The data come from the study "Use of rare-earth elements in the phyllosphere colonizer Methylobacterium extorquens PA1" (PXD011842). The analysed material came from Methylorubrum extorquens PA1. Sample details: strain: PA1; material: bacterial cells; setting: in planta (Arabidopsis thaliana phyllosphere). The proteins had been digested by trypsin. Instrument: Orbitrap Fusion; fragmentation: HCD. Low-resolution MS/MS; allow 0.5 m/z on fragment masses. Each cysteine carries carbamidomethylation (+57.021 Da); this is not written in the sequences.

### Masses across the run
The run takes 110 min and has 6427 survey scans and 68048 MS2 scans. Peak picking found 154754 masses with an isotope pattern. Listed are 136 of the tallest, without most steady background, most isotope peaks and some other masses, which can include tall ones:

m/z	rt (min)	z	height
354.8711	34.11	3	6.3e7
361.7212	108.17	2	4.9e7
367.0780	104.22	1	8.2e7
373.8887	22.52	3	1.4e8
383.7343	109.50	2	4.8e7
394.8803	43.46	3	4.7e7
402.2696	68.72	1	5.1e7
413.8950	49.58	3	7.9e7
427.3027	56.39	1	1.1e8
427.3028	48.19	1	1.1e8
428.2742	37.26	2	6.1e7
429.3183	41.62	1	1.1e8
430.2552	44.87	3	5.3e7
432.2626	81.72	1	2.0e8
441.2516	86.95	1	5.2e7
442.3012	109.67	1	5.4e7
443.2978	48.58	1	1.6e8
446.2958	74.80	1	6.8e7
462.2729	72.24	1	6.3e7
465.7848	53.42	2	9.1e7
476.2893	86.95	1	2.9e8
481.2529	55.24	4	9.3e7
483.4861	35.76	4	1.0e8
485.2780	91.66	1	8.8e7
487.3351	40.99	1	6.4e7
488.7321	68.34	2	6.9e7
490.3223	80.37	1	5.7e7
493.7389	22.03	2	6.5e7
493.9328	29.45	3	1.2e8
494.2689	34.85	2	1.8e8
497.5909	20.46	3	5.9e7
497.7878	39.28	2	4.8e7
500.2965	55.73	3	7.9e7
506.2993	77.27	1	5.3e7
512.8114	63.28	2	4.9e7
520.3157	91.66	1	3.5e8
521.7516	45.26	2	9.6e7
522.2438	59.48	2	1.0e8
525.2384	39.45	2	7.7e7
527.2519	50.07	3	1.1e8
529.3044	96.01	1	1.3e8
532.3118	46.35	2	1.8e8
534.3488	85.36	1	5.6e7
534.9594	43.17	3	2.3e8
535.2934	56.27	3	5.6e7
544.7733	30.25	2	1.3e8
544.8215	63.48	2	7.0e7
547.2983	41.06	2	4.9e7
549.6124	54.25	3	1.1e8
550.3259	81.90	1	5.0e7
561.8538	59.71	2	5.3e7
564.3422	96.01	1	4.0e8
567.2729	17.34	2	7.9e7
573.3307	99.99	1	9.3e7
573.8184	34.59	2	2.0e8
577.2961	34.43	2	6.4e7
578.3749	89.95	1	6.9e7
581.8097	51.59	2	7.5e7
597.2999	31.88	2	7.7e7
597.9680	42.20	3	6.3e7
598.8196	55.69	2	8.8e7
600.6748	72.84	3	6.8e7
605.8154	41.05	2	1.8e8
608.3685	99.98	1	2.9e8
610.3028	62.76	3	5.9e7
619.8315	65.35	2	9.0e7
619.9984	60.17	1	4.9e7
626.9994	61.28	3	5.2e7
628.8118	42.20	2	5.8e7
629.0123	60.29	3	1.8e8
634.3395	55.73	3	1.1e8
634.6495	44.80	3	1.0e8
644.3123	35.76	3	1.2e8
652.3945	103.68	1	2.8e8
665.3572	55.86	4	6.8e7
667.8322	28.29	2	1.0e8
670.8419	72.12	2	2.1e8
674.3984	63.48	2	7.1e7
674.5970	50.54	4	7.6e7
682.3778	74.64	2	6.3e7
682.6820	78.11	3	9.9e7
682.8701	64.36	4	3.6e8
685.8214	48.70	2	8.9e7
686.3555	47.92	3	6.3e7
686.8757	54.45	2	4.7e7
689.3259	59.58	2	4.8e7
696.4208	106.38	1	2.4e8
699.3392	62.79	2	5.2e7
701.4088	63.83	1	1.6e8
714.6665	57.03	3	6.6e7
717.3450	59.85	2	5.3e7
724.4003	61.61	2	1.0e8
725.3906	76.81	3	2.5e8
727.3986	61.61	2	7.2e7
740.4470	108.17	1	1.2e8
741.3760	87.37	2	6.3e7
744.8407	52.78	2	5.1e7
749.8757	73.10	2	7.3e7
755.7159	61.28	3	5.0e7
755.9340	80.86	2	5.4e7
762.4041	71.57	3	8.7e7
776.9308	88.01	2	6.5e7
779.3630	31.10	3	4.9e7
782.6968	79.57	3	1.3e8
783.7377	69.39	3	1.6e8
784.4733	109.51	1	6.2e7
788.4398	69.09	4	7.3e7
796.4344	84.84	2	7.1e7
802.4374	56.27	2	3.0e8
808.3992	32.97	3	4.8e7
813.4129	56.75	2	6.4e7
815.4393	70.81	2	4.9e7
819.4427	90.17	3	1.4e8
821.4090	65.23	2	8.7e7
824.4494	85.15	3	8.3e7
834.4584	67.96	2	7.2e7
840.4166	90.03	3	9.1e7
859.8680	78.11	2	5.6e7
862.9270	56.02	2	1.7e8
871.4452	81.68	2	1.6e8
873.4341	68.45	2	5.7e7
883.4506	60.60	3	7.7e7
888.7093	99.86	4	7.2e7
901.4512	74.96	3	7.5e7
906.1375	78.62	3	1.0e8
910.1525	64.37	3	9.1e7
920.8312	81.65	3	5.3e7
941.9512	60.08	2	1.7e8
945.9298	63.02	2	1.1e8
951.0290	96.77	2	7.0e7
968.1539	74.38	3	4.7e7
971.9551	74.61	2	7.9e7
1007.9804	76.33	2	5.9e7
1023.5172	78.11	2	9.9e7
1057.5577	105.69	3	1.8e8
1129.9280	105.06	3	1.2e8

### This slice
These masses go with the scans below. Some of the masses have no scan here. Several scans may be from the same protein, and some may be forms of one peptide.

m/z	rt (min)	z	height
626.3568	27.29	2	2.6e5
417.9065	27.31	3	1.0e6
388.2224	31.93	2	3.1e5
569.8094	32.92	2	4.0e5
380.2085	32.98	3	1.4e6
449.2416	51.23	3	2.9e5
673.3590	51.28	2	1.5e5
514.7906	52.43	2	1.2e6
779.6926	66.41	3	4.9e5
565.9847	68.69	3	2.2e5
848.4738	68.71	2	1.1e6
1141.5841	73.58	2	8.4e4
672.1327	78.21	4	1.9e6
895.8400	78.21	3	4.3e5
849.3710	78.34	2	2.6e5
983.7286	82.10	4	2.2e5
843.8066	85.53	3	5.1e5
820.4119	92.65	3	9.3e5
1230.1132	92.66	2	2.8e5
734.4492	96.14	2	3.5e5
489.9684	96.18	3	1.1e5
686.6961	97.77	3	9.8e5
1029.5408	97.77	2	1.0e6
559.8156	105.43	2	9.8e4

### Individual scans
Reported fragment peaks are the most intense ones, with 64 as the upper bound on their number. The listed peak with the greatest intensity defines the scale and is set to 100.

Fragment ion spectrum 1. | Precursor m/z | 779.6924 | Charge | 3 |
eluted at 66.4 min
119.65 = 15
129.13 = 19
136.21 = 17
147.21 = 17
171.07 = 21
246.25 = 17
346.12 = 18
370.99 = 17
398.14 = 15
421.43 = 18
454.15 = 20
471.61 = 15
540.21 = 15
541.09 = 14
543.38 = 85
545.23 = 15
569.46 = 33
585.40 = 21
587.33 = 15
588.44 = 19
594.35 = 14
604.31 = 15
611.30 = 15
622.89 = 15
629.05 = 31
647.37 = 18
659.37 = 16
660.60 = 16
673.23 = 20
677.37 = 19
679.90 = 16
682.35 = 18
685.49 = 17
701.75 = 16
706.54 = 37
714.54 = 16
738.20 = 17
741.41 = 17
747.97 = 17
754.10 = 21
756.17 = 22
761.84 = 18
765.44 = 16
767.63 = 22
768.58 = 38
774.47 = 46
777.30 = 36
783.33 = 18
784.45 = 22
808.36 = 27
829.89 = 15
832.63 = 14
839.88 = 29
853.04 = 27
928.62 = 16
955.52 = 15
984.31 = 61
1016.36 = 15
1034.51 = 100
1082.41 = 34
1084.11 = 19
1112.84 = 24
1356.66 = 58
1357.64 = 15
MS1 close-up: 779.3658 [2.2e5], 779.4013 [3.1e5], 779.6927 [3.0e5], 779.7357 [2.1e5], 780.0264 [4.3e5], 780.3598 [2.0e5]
Assigned peaks: y18++ at 1034.51; y5 or b6 at 543.38; y17++ at 984.31; y12 at 1356.66; y6 at 706.54; y7 at 777.30; b20++ at 1082.41; y20++ at 1112.84; b2 at 171.07; y19++ at 1084.11; imm. Y at 136.21; y2 at 246.25; y16++ at 955.52; y12 13C at 1357.64
Top hit: LGVTGDWDHPYSTMAYPAEAR - almost certain

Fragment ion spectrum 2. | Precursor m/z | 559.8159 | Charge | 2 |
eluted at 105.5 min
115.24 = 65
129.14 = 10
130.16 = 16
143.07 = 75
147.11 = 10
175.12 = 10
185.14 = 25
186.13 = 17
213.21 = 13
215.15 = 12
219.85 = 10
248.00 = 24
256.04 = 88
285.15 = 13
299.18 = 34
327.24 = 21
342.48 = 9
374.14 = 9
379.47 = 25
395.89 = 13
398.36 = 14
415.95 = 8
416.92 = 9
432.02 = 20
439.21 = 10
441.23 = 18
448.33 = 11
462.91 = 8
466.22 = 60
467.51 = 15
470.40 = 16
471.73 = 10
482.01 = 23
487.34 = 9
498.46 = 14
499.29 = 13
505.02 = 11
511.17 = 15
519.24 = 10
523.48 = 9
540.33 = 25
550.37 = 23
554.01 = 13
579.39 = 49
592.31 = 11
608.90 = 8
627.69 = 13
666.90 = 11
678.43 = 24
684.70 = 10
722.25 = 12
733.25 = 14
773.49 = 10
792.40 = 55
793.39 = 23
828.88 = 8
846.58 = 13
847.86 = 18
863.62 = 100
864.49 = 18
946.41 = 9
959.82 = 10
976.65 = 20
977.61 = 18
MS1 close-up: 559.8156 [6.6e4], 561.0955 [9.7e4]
Assigned peaks: y8 at 863.62; b2 at 256.04; b1 at 143.07; a1 at 115.24; y4 at 466.22; y7 at 792.40; y5 at 579.39; a3 at 299.18; b5 at 540.33; y6 at 678.43; y7 13C at 793.39; b3 at 327.24; y9 at 976.65; b4 at 441.23; y8 13C at 864.49; y1-H2O at 129.14; y1 at 147.11
Top hit: [Carbamyl]-VLANVLSMTK - highly likely

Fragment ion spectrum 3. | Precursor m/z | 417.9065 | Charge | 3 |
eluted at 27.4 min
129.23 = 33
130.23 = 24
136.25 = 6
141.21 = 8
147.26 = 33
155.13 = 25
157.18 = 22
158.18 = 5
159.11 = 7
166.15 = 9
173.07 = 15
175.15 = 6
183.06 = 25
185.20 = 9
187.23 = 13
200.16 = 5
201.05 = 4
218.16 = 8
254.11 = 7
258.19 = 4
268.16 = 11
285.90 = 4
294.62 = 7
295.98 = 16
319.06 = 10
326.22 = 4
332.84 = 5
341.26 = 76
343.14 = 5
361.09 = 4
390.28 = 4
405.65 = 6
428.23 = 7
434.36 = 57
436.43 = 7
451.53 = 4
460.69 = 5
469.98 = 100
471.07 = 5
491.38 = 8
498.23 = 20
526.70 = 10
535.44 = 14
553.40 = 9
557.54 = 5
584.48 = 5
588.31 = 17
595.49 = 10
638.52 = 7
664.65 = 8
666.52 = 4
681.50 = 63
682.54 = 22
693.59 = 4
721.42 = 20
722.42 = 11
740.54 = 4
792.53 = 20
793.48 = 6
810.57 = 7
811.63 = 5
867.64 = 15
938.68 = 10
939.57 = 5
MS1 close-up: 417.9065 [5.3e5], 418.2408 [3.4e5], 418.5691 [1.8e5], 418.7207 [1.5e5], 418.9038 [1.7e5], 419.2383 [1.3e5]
Assigned peaks: y9++ at 469.98; y6++ at 341.26; y6 at 681.50; y8++ at 434.36; y1 at 147.26; y1-H2O at 129.23; b2-H2O at 183.06; y6 13C at 682.54; a2 at 173.07; y8 at 867.64; y9 at 938.68; y10++ at 526.70; y3++ at 166.15; y2 at 218.16; y7 at 810.57; y5 at 584.48; y9 13C at 939.57; y7 13C at 811.63
Top hit: EALAGEPRPLAK - almost certain

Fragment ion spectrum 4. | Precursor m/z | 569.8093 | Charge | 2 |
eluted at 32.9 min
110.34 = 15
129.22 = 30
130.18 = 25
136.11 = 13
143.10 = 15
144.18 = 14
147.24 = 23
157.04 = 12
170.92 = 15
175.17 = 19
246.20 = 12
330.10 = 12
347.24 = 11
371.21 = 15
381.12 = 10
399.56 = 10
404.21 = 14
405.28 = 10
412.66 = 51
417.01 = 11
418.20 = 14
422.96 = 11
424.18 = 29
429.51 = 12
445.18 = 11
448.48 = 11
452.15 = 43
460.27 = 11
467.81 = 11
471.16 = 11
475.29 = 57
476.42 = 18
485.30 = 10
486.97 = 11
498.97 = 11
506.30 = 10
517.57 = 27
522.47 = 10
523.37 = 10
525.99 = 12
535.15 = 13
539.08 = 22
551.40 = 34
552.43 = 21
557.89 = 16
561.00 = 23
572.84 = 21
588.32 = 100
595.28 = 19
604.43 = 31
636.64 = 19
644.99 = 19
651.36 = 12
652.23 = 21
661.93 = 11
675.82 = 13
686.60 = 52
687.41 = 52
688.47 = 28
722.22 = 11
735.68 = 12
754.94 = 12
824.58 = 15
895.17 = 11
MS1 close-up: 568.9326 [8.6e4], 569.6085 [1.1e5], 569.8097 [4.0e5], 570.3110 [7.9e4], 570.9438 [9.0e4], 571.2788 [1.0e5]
Assigned peaks: y6 at 588.32; y5 at 475.29; y7 at 687.41; y8++ at 412.66; b4 at 452.15; b5 at 551.40; b2 at 129.22; a4 at 424.18; y7 13C at 688.47; precursor-H2O++ at 561.00; y1 at 175.17; y5 13C at 476.42; y8 at 824.58; y4 at 404.21; y1-H2O at 157.04
Top hit: AGWHVIAATGR - almost certain

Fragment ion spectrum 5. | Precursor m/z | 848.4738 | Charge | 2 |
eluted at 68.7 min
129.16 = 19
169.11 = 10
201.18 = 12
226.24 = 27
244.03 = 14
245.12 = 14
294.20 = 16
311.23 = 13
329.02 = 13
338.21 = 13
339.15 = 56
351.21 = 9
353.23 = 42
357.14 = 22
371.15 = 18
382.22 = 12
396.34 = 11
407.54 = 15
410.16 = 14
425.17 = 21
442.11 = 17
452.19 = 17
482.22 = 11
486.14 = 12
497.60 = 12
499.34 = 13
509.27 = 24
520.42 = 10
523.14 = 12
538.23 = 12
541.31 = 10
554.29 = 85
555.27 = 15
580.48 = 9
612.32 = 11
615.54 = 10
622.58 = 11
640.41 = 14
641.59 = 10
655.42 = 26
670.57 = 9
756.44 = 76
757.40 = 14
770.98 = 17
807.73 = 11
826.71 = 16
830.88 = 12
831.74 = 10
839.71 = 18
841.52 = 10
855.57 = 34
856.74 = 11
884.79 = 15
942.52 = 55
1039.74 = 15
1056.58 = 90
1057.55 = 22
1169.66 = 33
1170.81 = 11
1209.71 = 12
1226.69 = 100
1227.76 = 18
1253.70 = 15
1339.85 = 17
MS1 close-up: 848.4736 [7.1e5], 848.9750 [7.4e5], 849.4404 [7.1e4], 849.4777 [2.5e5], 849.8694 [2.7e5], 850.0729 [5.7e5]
Assigned peaks: y12 at 1226.69; y10 at 1056.58; y5 at 554.29; y7 at 756.44; b4-H2O at 339.15; y9 at 942.52; y8 at 855.57; y11 at 1169.66; b3-H2O at 226.24; y6 at 655.42; b6-H2O at 509.27; y10 13C at 1057.55; b4 at 357.14; a2 at 129.16; y12 13C at 1227.76; precursor-H2O++ at 839.71; y13 at 1339.85; y5 13C at 555.27; b7 at 640.41; b3 at 244.03; y7 13C at 757.40; a6 at 499.34; y3-H2O at 311.23; y11 13C at 1170.81; y8 13C at 856.74; b9 at 841.52; y13++ at 670.57
Top hit: GVSLLGINSVTTPQGPR - almost certain

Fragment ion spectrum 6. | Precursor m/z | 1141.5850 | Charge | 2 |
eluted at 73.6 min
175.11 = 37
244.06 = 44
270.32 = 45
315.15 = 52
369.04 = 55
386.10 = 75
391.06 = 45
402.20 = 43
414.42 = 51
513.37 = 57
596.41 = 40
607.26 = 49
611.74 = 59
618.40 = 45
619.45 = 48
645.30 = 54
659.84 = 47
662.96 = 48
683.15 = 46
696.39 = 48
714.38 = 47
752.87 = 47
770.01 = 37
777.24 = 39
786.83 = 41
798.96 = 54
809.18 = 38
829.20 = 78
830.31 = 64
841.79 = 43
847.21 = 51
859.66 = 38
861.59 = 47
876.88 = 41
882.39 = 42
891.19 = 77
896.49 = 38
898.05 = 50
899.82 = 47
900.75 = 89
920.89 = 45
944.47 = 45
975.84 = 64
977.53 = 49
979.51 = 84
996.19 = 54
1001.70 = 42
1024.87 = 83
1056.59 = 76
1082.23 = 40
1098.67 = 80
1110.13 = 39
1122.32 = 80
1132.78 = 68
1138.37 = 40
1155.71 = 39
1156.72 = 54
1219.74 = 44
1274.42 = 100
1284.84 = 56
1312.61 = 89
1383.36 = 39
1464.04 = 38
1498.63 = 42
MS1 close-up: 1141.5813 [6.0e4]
Assigned peaks: b14 at 1312.61; y10 at 1098.67; b6 at 513.37; b4 at 315.15; b5 at 414.42; y6 at 618.40; y3 at 391.06; b3 at 244.06; y11 at 1155.71; y1 at 175.11
Top hit: AGDAVVLTGWGVGETHLGGLSER via the M+1 peak - highly likely

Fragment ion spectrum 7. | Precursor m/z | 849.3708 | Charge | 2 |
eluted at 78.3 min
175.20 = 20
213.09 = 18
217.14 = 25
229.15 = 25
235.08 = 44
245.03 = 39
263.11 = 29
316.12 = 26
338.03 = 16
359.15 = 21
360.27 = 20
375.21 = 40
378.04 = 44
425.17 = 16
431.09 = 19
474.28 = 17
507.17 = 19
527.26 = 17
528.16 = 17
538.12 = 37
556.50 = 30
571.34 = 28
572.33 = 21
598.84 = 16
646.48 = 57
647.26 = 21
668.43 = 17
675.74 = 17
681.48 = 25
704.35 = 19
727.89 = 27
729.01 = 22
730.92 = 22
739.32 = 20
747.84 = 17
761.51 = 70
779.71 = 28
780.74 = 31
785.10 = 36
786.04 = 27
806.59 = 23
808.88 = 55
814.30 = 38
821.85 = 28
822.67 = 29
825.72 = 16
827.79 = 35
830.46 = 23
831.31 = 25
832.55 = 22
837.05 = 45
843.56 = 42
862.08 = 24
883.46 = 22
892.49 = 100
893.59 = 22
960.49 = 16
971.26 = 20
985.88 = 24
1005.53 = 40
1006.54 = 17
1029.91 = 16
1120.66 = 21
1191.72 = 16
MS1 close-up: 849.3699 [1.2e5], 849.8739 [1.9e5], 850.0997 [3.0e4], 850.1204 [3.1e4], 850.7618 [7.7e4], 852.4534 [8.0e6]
Assigned peaks: y8 at 892.49; y7 at 761.51; y6 at 646.48; b3 at 378.04; a2 at 235.08; y3 at 375.21; y9 at 1005.53; b2-H2O at 245.03; b2 at 263.11; y5-H2O at 571.34; y8 13C at 893.59; y10 at 1120.66; y1 at 175.20; b4 at 507.17; y9 13C at 1006.54; y4 at 474.28; y11 at 1191.72
Top hit: DFDEADLMDGDVTVR - almost certain

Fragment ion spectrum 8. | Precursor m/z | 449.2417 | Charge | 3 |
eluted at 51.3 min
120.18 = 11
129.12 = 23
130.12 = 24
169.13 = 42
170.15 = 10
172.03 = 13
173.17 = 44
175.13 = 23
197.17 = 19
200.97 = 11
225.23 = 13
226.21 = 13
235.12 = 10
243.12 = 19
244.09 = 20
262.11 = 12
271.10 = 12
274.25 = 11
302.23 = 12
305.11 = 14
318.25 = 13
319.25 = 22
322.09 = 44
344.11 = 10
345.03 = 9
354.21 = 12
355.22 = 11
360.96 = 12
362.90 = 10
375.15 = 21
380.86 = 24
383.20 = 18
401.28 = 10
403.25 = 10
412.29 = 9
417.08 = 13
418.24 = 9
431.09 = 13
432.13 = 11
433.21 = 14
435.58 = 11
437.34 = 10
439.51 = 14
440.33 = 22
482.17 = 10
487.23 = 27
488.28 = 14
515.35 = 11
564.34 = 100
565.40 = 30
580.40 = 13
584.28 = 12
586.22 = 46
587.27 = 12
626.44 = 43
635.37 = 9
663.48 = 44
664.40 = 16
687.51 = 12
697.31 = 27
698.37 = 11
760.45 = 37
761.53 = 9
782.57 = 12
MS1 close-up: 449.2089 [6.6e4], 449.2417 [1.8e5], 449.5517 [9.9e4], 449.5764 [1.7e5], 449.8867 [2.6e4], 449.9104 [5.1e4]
Assigned peaks: y4 at 564.34; b5 or b10++ at 586.22; y2 at 322.09; y5 at 663.48; y6 at 760.45; y4 13C at 565.40; b4 at 487.23; y6++ at 380.86; y1 at 175.13; b4++ at 244.09; b2 at 243.12; y5 13C at 664.40; y3-H2O at 433.21; imm. F at 120.18; y6 13C at 761.53
Top hit: NKDEVPVLEFR - almost certain

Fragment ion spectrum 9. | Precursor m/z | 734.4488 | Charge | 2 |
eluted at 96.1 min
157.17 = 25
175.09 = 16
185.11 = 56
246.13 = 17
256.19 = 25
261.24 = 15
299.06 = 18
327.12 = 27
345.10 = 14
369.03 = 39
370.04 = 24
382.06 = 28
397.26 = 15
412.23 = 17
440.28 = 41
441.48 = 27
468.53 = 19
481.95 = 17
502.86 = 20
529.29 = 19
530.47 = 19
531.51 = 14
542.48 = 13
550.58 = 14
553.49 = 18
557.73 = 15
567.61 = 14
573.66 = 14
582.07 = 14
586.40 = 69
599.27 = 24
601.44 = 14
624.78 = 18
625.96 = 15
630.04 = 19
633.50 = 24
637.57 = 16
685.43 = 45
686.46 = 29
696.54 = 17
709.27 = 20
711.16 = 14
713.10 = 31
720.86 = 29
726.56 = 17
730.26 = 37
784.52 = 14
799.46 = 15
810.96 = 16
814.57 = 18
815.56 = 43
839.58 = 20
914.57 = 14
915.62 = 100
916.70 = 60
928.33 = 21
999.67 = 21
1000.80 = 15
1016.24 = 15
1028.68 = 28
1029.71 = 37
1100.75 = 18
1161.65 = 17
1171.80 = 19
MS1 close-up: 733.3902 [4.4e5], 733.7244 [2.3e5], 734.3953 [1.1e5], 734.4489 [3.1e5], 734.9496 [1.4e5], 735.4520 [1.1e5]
Assigned peaks: y9 at 915.62; y6 at 586.40; y9 13C at 916.70; b2 at 185.11; y7 at 685.43; b5 at 440.28; y10 at 1028.68; y3-H2O at 327.12; a2 at 157.17; y5 at 529.29; y8 at 814.57; b6 at 553.49; a5 at 412.23; y2 at 246.13; y1 at 175.09; y3 at 345.10; y11++ at 550.58
Top hit: ALIAALTEVGALVAR - almost certain

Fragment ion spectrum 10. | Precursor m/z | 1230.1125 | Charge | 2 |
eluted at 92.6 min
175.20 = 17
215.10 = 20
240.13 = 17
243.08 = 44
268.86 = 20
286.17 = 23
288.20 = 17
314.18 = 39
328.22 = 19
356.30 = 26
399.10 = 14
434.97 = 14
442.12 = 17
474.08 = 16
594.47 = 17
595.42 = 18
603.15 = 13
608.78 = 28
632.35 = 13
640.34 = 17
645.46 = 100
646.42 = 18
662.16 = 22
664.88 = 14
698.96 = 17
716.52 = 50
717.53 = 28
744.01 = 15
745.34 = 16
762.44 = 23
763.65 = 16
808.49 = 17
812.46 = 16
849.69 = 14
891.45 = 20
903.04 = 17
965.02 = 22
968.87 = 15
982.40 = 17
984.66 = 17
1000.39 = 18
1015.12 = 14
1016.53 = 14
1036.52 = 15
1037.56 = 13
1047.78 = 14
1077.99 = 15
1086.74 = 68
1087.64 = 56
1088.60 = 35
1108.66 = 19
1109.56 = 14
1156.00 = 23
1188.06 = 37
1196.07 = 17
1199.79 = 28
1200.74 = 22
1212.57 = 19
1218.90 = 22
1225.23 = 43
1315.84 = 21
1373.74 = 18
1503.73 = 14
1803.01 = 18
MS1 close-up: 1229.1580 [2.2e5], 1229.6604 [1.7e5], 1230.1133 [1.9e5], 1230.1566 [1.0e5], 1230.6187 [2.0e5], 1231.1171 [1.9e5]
Assigned peaks: y5 at 645.46; y10 at 1086.74; y10 13C at 1087.64; y6 at 716.52; b4 at 243.08; y6 13C at 717.53; y11 at 1199.79; b5 at 356.30; y11 13C at 1200.74; a4 at 215.10; a5 at 328.22; b16 at 1373.74; y5 13C at 646.42; y2 at 288.20; y1 at 175.20; b8-H2O at 640.34; b10-NH3 at 812.46
Top hit: GGGAIAACGNAGGMDLPSSVAPFILR - highly likely

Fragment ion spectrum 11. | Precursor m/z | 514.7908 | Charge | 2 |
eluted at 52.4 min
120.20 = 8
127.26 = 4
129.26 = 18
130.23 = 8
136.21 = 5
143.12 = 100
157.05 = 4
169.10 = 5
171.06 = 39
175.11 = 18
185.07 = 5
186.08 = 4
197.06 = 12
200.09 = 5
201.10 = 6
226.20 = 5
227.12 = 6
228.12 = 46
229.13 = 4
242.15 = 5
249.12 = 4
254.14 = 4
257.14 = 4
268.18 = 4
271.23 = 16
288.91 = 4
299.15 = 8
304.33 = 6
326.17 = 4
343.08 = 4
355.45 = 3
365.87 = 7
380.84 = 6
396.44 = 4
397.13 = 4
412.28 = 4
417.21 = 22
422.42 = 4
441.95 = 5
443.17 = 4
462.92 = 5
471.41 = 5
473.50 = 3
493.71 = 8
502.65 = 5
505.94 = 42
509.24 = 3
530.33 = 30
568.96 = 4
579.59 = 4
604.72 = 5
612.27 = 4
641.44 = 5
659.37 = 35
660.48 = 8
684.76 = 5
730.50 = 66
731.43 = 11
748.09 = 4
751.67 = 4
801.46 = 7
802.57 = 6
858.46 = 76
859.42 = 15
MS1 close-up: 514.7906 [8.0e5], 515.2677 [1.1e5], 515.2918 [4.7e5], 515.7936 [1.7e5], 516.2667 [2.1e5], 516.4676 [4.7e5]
Assigned peaks: a2 at 143.12; y8 at 858.46; y6 at 730.50; b3 at 228.12; precursor-H2O++ at 505.94; b2 at 171.06; y5 at 659.37; y4 at 530.33; y3 at 417.21; y1 at 175.11; a4 at 271.23; y8 13C at 859.42; y6 13C at 731.43; y5 13C at 660.48; b4 at 299.15; y7 at 801.46; y5-H2O at 641.44; a3 at 200.09; b7 at 612.27
Top hit: GLGAAEILER - almost certain

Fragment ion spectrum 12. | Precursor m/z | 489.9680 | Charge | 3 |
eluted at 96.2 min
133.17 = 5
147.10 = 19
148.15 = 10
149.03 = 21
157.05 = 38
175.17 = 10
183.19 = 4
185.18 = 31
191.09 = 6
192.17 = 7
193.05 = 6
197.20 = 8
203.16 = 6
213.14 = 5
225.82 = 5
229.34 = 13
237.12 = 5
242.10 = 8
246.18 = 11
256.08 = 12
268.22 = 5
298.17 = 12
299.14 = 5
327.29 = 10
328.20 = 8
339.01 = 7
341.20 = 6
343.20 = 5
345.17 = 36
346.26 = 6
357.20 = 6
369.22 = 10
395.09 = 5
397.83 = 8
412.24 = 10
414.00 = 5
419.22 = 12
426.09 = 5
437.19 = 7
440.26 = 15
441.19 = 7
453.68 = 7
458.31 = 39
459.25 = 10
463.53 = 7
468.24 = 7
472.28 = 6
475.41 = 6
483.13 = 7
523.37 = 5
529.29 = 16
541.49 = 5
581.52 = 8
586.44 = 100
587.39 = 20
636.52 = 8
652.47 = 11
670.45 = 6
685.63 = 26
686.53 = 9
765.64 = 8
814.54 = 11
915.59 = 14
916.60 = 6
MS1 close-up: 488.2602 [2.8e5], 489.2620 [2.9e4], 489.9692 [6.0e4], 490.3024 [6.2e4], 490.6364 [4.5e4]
Same neutral mass as scan 9, at another charge and at about the same time. Recurring here: scan 9's b5, y1, y2, y3, y5, y6, y8 and y9.
Assigned peaks: y6 at 586.44; y4 at 458.31; y1-H2O or a2 at 157.05; y3 at 345.17; b2 at 185.18; y6 13C at 587.39; y5 at 529.29; b5 at 440.26; y9 at 915.59; b3 at 298.17; y8 at 814.54; y2 at 246.18; y1 at 175.17; y4 13C at 459.25; b4 at 369.22; y9 13C at 916.60; y7++ at 343.20
Top hit: ALIAALTEVGALVAR - almost certain

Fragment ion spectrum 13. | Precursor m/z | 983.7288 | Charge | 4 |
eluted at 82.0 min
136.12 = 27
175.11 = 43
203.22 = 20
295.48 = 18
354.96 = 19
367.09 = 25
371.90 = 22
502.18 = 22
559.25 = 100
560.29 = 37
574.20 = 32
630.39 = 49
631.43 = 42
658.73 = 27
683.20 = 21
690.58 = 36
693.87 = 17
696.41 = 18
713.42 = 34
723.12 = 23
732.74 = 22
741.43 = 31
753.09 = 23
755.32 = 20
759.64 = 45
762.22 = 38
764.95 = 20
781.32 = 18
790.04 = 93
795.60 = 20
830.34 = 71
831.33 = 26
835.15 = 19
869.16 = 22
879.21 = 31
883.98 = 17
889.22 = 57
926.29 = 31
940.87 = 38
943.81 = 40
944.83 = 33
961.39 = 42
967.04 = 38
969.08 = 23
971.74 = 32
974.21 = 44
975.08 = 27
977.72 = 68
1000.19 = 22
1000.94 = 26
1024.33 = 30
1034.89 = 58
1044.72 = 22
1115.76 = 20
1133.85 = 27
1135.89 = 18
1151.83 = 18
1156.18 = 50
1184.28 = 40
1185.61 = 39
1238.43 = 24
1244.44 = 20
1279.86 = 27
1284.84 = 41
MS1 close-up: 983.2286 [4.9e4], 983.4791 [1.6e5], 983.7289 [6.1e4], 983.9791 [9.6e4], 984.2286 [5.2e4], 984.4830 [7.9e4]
Assigned peaks: -
Top hit: unknown

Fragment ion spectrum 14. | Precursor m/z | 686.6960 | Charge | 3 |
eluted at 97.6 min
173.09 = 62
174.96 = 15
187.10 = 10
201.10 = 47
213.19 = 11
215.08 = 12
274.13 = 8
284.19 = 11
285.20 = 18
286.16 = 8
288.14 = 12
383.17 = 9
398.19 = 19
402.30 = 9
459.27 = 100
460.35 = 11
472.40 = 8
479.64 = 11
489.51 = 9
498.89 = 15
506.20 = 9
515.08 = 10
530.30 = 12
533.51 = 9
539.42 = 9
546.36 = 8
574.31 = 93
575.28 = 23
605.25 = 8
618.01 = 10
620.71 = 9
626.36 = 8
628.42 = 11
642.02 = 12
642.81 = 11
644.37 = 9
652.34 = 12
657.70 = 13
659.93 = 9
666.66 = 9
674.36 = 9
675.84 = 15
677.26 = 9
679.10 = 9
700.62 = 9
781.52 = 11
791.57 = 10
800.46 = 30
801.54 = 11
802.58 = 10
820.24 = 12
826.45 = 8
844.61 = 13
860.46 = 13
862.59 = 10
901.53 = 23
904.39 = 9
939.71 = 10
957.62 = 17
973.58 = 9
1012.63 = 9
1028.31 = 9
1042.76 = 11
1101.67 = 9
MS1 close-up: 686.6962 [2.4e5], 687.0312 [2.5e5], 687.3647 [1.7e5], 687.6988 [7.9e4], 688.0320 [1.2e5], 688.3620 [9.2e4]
Assigned peaks: y4 at 459.27; y5 at 574.31; a2 at 173.09; b2 at 201.10; y7 at 800.46; y8 at 901.53; y5 13C at 575.28; b10 at 957.62; b3 at 288.14; b5 at 530.30; y7 13C at 801.54; y4 13C at 460.35; b16-H2O++ at 791.57; y10 at 1101.67; y3 at 402.30; y14++ at 700.62; b9-H2O at 826.45; y2 at 274.13
Top hit: TVSLEEAGGLAETLLDGQVR - almost certain

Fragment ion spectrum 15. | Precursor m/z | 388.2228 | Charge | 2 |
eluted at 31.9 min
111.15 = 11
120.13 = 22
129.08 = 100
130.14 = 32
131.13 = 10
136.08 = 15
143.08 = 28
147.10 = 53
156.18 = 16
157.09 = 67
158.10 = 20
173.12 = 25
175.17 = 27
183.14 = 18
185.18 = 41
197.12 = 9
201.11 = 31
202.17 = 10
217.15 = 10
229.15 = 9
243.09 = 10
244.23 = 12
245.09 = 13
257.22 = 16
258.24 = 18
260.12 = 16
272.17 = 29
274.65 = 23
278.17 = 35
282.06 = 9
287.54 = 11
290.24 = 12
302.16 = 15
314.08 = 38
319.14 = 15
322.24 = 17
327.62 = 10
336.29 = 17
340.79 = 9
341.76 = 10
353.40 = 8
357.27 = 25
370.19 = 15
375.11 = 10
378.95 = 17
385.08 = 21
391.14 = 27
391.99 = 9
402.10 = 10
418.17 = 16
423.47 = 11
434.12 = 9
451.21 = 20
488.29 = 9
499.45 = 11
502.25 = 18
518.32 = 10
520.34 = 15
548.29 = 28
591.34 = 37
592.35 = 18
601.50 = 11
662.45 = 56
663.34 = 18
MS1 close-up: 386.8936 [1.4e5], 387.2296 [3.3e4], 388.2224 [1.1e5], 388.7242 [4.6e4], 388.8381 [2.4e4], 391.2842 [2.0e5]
Assigned peaks: y1-H2O at 129.08; a2 at 157.09; y6 at 662.45; y1 at 147.10; b2 at 185.18; y5 at 591.34; y2 at 278.17; y5 13C at 592.35; y4-H2O at 502.25; y6 13C at 663.34; y2-H2O at 260.12; y4 at 520.34
Top hit: IAAELMK - almost certain

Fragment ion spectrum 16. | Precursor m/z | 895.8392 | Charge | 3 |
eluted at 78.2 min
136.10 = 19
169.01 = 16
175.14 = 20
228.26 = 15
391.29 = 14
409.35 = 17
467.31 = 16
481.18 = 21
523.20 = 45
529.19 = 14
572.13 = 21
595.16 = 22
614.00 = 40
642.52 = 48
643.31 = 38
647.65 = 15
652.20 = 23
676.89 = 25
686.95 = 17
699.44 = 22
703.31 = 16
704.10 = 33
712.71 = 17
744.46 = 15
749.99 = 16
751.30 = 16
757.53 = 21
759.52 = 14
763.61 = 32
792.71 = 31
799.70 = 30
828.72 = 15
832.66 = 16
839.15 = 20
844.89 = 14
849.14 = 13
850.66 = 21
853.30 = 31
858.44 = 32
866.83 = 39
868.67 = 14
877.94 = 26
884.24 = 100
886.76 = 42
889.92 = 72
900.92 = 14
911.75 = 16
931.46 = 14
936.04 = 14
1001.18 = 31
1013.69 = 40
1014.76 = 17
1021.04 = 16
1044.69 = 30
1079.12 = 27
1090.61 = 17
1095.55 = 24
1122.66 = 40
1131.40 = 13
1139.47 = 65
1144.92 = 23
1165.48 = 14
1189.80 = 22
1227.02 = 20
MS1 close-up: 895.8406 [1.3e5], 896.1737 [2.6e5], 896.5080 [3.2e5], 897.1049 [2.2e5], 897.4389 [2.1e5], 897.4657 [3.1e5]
Assigned peaks: precursor-H2O+++ at 889.92; y25++ at 1139.47; b11++ at 523.20; y10 at 1013.69; b8 at 763.61; b11 at 1044.69; b25++ at 1079.12; y6 at 699.44; y26++ at 1189.80; y1 at 175.14; y13 at 1227.02; y10 13C at 1014.76; b4 at 409.35; y16-H2O++ at 712.71; y24++ at 1090.61; b15++ at 686.95; b17-H2O++ at 749.99; b4-H2O at 391.29; b10 at 931.46
Top hit: HGLTPEAGPALVTGASGGVGSVAVALLKR - highly likely

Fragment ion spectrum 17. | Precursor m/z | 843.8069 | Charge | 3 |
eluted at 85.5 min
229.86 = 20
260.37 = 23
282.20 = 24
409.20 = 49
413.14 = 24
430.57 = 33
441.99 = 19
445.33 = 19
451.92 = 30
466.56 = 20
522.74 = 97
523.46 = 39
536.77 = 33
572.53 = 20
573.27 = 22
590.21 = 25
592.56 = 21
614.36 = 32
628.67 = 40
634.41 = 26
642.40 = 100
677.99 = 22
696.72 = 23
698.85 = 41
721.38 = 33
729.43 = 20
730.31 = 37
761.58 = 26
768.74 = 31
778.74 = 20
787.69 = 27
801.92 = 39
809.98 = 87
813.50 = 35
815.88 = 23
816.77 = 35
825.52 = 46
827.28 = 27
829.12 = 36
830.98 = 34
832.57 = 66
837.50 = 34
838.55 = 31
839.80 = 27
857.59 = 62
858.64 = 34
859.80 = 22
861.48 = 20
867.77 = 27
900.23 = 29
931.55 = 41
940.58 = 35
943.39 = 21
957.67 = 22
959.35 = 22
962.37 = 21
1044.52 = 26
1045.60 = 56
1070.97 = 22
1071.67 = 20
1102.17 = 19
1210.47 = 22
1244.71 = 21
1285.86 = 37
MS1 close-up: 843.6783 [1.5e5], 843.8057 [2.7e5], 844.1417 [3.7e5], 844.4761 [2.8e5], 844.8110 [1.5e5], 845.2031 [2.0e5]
Against scan 16, this peptide measures about 156.10 Da lighter. Shared peaks include scan 16's b4, b10, b11 and b11++. Moved by the same mass: that scan's y10 to 857.59 (y9 here).
Assigned peaks: b11++ at 522.74; y9 at 857.59; b4 at 409.20; b10 at 931.55; b16++ at 730.31; y15 at 1285.86; y9 13C at 858.64; y6 at 614.36; b21-H2O++ at 900.23; b18++ at 787.69; b11 at 1044.52; y15-H2O++ at 634.41; y2 at 260.37; b15-H2O++ at 677.99; b13 at 1244.71; b10++ at 466.56; b18-H2O++ at 778.74; b12++ at 572.53
Top hit: HGLTPEAGPALVTGASGGVGSVAVALLK - highly likely

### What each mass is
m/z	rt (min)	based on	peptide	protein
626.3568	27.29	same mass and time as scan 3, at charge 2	EALAGEPRPLAK	Quinone oxidoreductase, YhdH/YhfP family (B7L159)
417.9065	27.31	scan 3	EALAGEPRPLAK	Quinone oxidoreductase, YhdH/YhfP family (B7L159)
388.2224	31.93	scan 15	IAAELMK	ileS
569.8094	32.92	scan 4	AGWHVIAATGR	Quinone oxidoreductase, YhdH/YhfP family (B7L159)
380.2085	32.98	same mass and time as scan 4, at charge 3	AGWHVIAATGR	Quinone oxidoreductase, YhdH/YhfP family (B7L159)
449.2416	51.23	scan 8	NKDEVPVLEFR	ileS
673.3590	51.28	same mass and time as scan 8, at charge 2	NKDEVPVLEFR	ileS
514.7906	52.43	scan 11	GLGAAEILER	Quinone oxidoreductase, YhdH/YhfP family (B7L159)
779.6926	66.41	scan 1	LGVTGDWDHPYSTMAYPAEAR	ileS
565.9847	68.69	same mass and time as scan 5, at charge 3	GVSLLGINSVTTPQGPR	Quinone oxidoreductase, YhdH/YhfP family (B7L159)
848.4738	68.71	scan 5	GVSLLGINSVTTPQGPR	Quinone oxidoreductase, YhdH/YhfP family (B7L159)
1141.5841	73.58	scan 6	AGDAVVLTGWGVGETHLGGLSER via the M+1 peak	Quinone oxidoreductase, YhdH/YhfP family (B7L159)
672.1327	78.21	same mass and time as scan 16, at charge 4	HGLTPEAGPALVTGASGGVGSVAVALLKR	Quinone oxidoreductase, YhdH/YhfP family (B7L159)
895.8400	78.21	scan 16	HGLTPEAGPALVTGASGGVGSVAVALLKR	Quinone oxidoreductase, YhdH/YhfP family (B7L159)
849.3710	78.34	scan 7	DFDEADLMDGDVTVR	Quinone oxidoreductase, YhdH/YhfP family (B7L159)
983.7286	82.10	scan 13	unlabelled	-
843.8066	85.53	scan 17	HGLTPEAGPALVTGASGGVGSVAVALLK	Quinone oxidoreductase, YhdH/YhfP family (B7L159)
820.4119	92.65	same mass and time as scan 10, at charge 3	GGGAIAACGNAGGMDLPSSVAPFILR	Quinone oxidoreductase, YhdH/YhfP family (B7L159)
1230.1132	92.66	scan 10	GGGAIAACGNAGGMDLPSSVAPFILR	Quinone oxidoreductase, YhdH/YhfP family (B7L159)
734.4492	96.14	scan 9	ALIAALTEVGALVAR	ileS
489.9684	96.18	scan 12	ALIAALTEVGALVAR	ileS
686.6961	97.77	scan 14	TVSLEEAGGLAETLLDGQVR	Quinone oxidoreductase, YhdH/YhfP family (B7L159)
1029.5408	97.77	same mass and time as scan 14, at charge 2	TVSLEEAGGLAETLLDGQVR	Quinone oxidoreductase, YhdH/YhfP family (B7L159)
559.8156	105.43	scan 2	[Carbamyl]-VLANVLSMTK	Quinone oxidoreductase, YhdH/YhfP family (B7L159)

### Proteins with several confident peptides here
- Scans 1, 8, 9, 12 and 15: 4 peptides of Isoleucine--tRNA ligase (ileS, A0A2N9AS43, Methylorubrum extorquens). These scans cover residues 127-137, 158-185 and 419-433 of its 991 residues.
- Scans 2, 3, 4, 5, 6, 7, 10, 11, 14, 16 and 17: 11 peptides of Quinone oxidoreductase, YhdH/YhfP family (Mchl_4187, B7L159, Methylorubrum extorquens). These scans cover residues 22-36, 82-104, 144-183, 192-213, 227-279 and 301-320 of its 332 residues.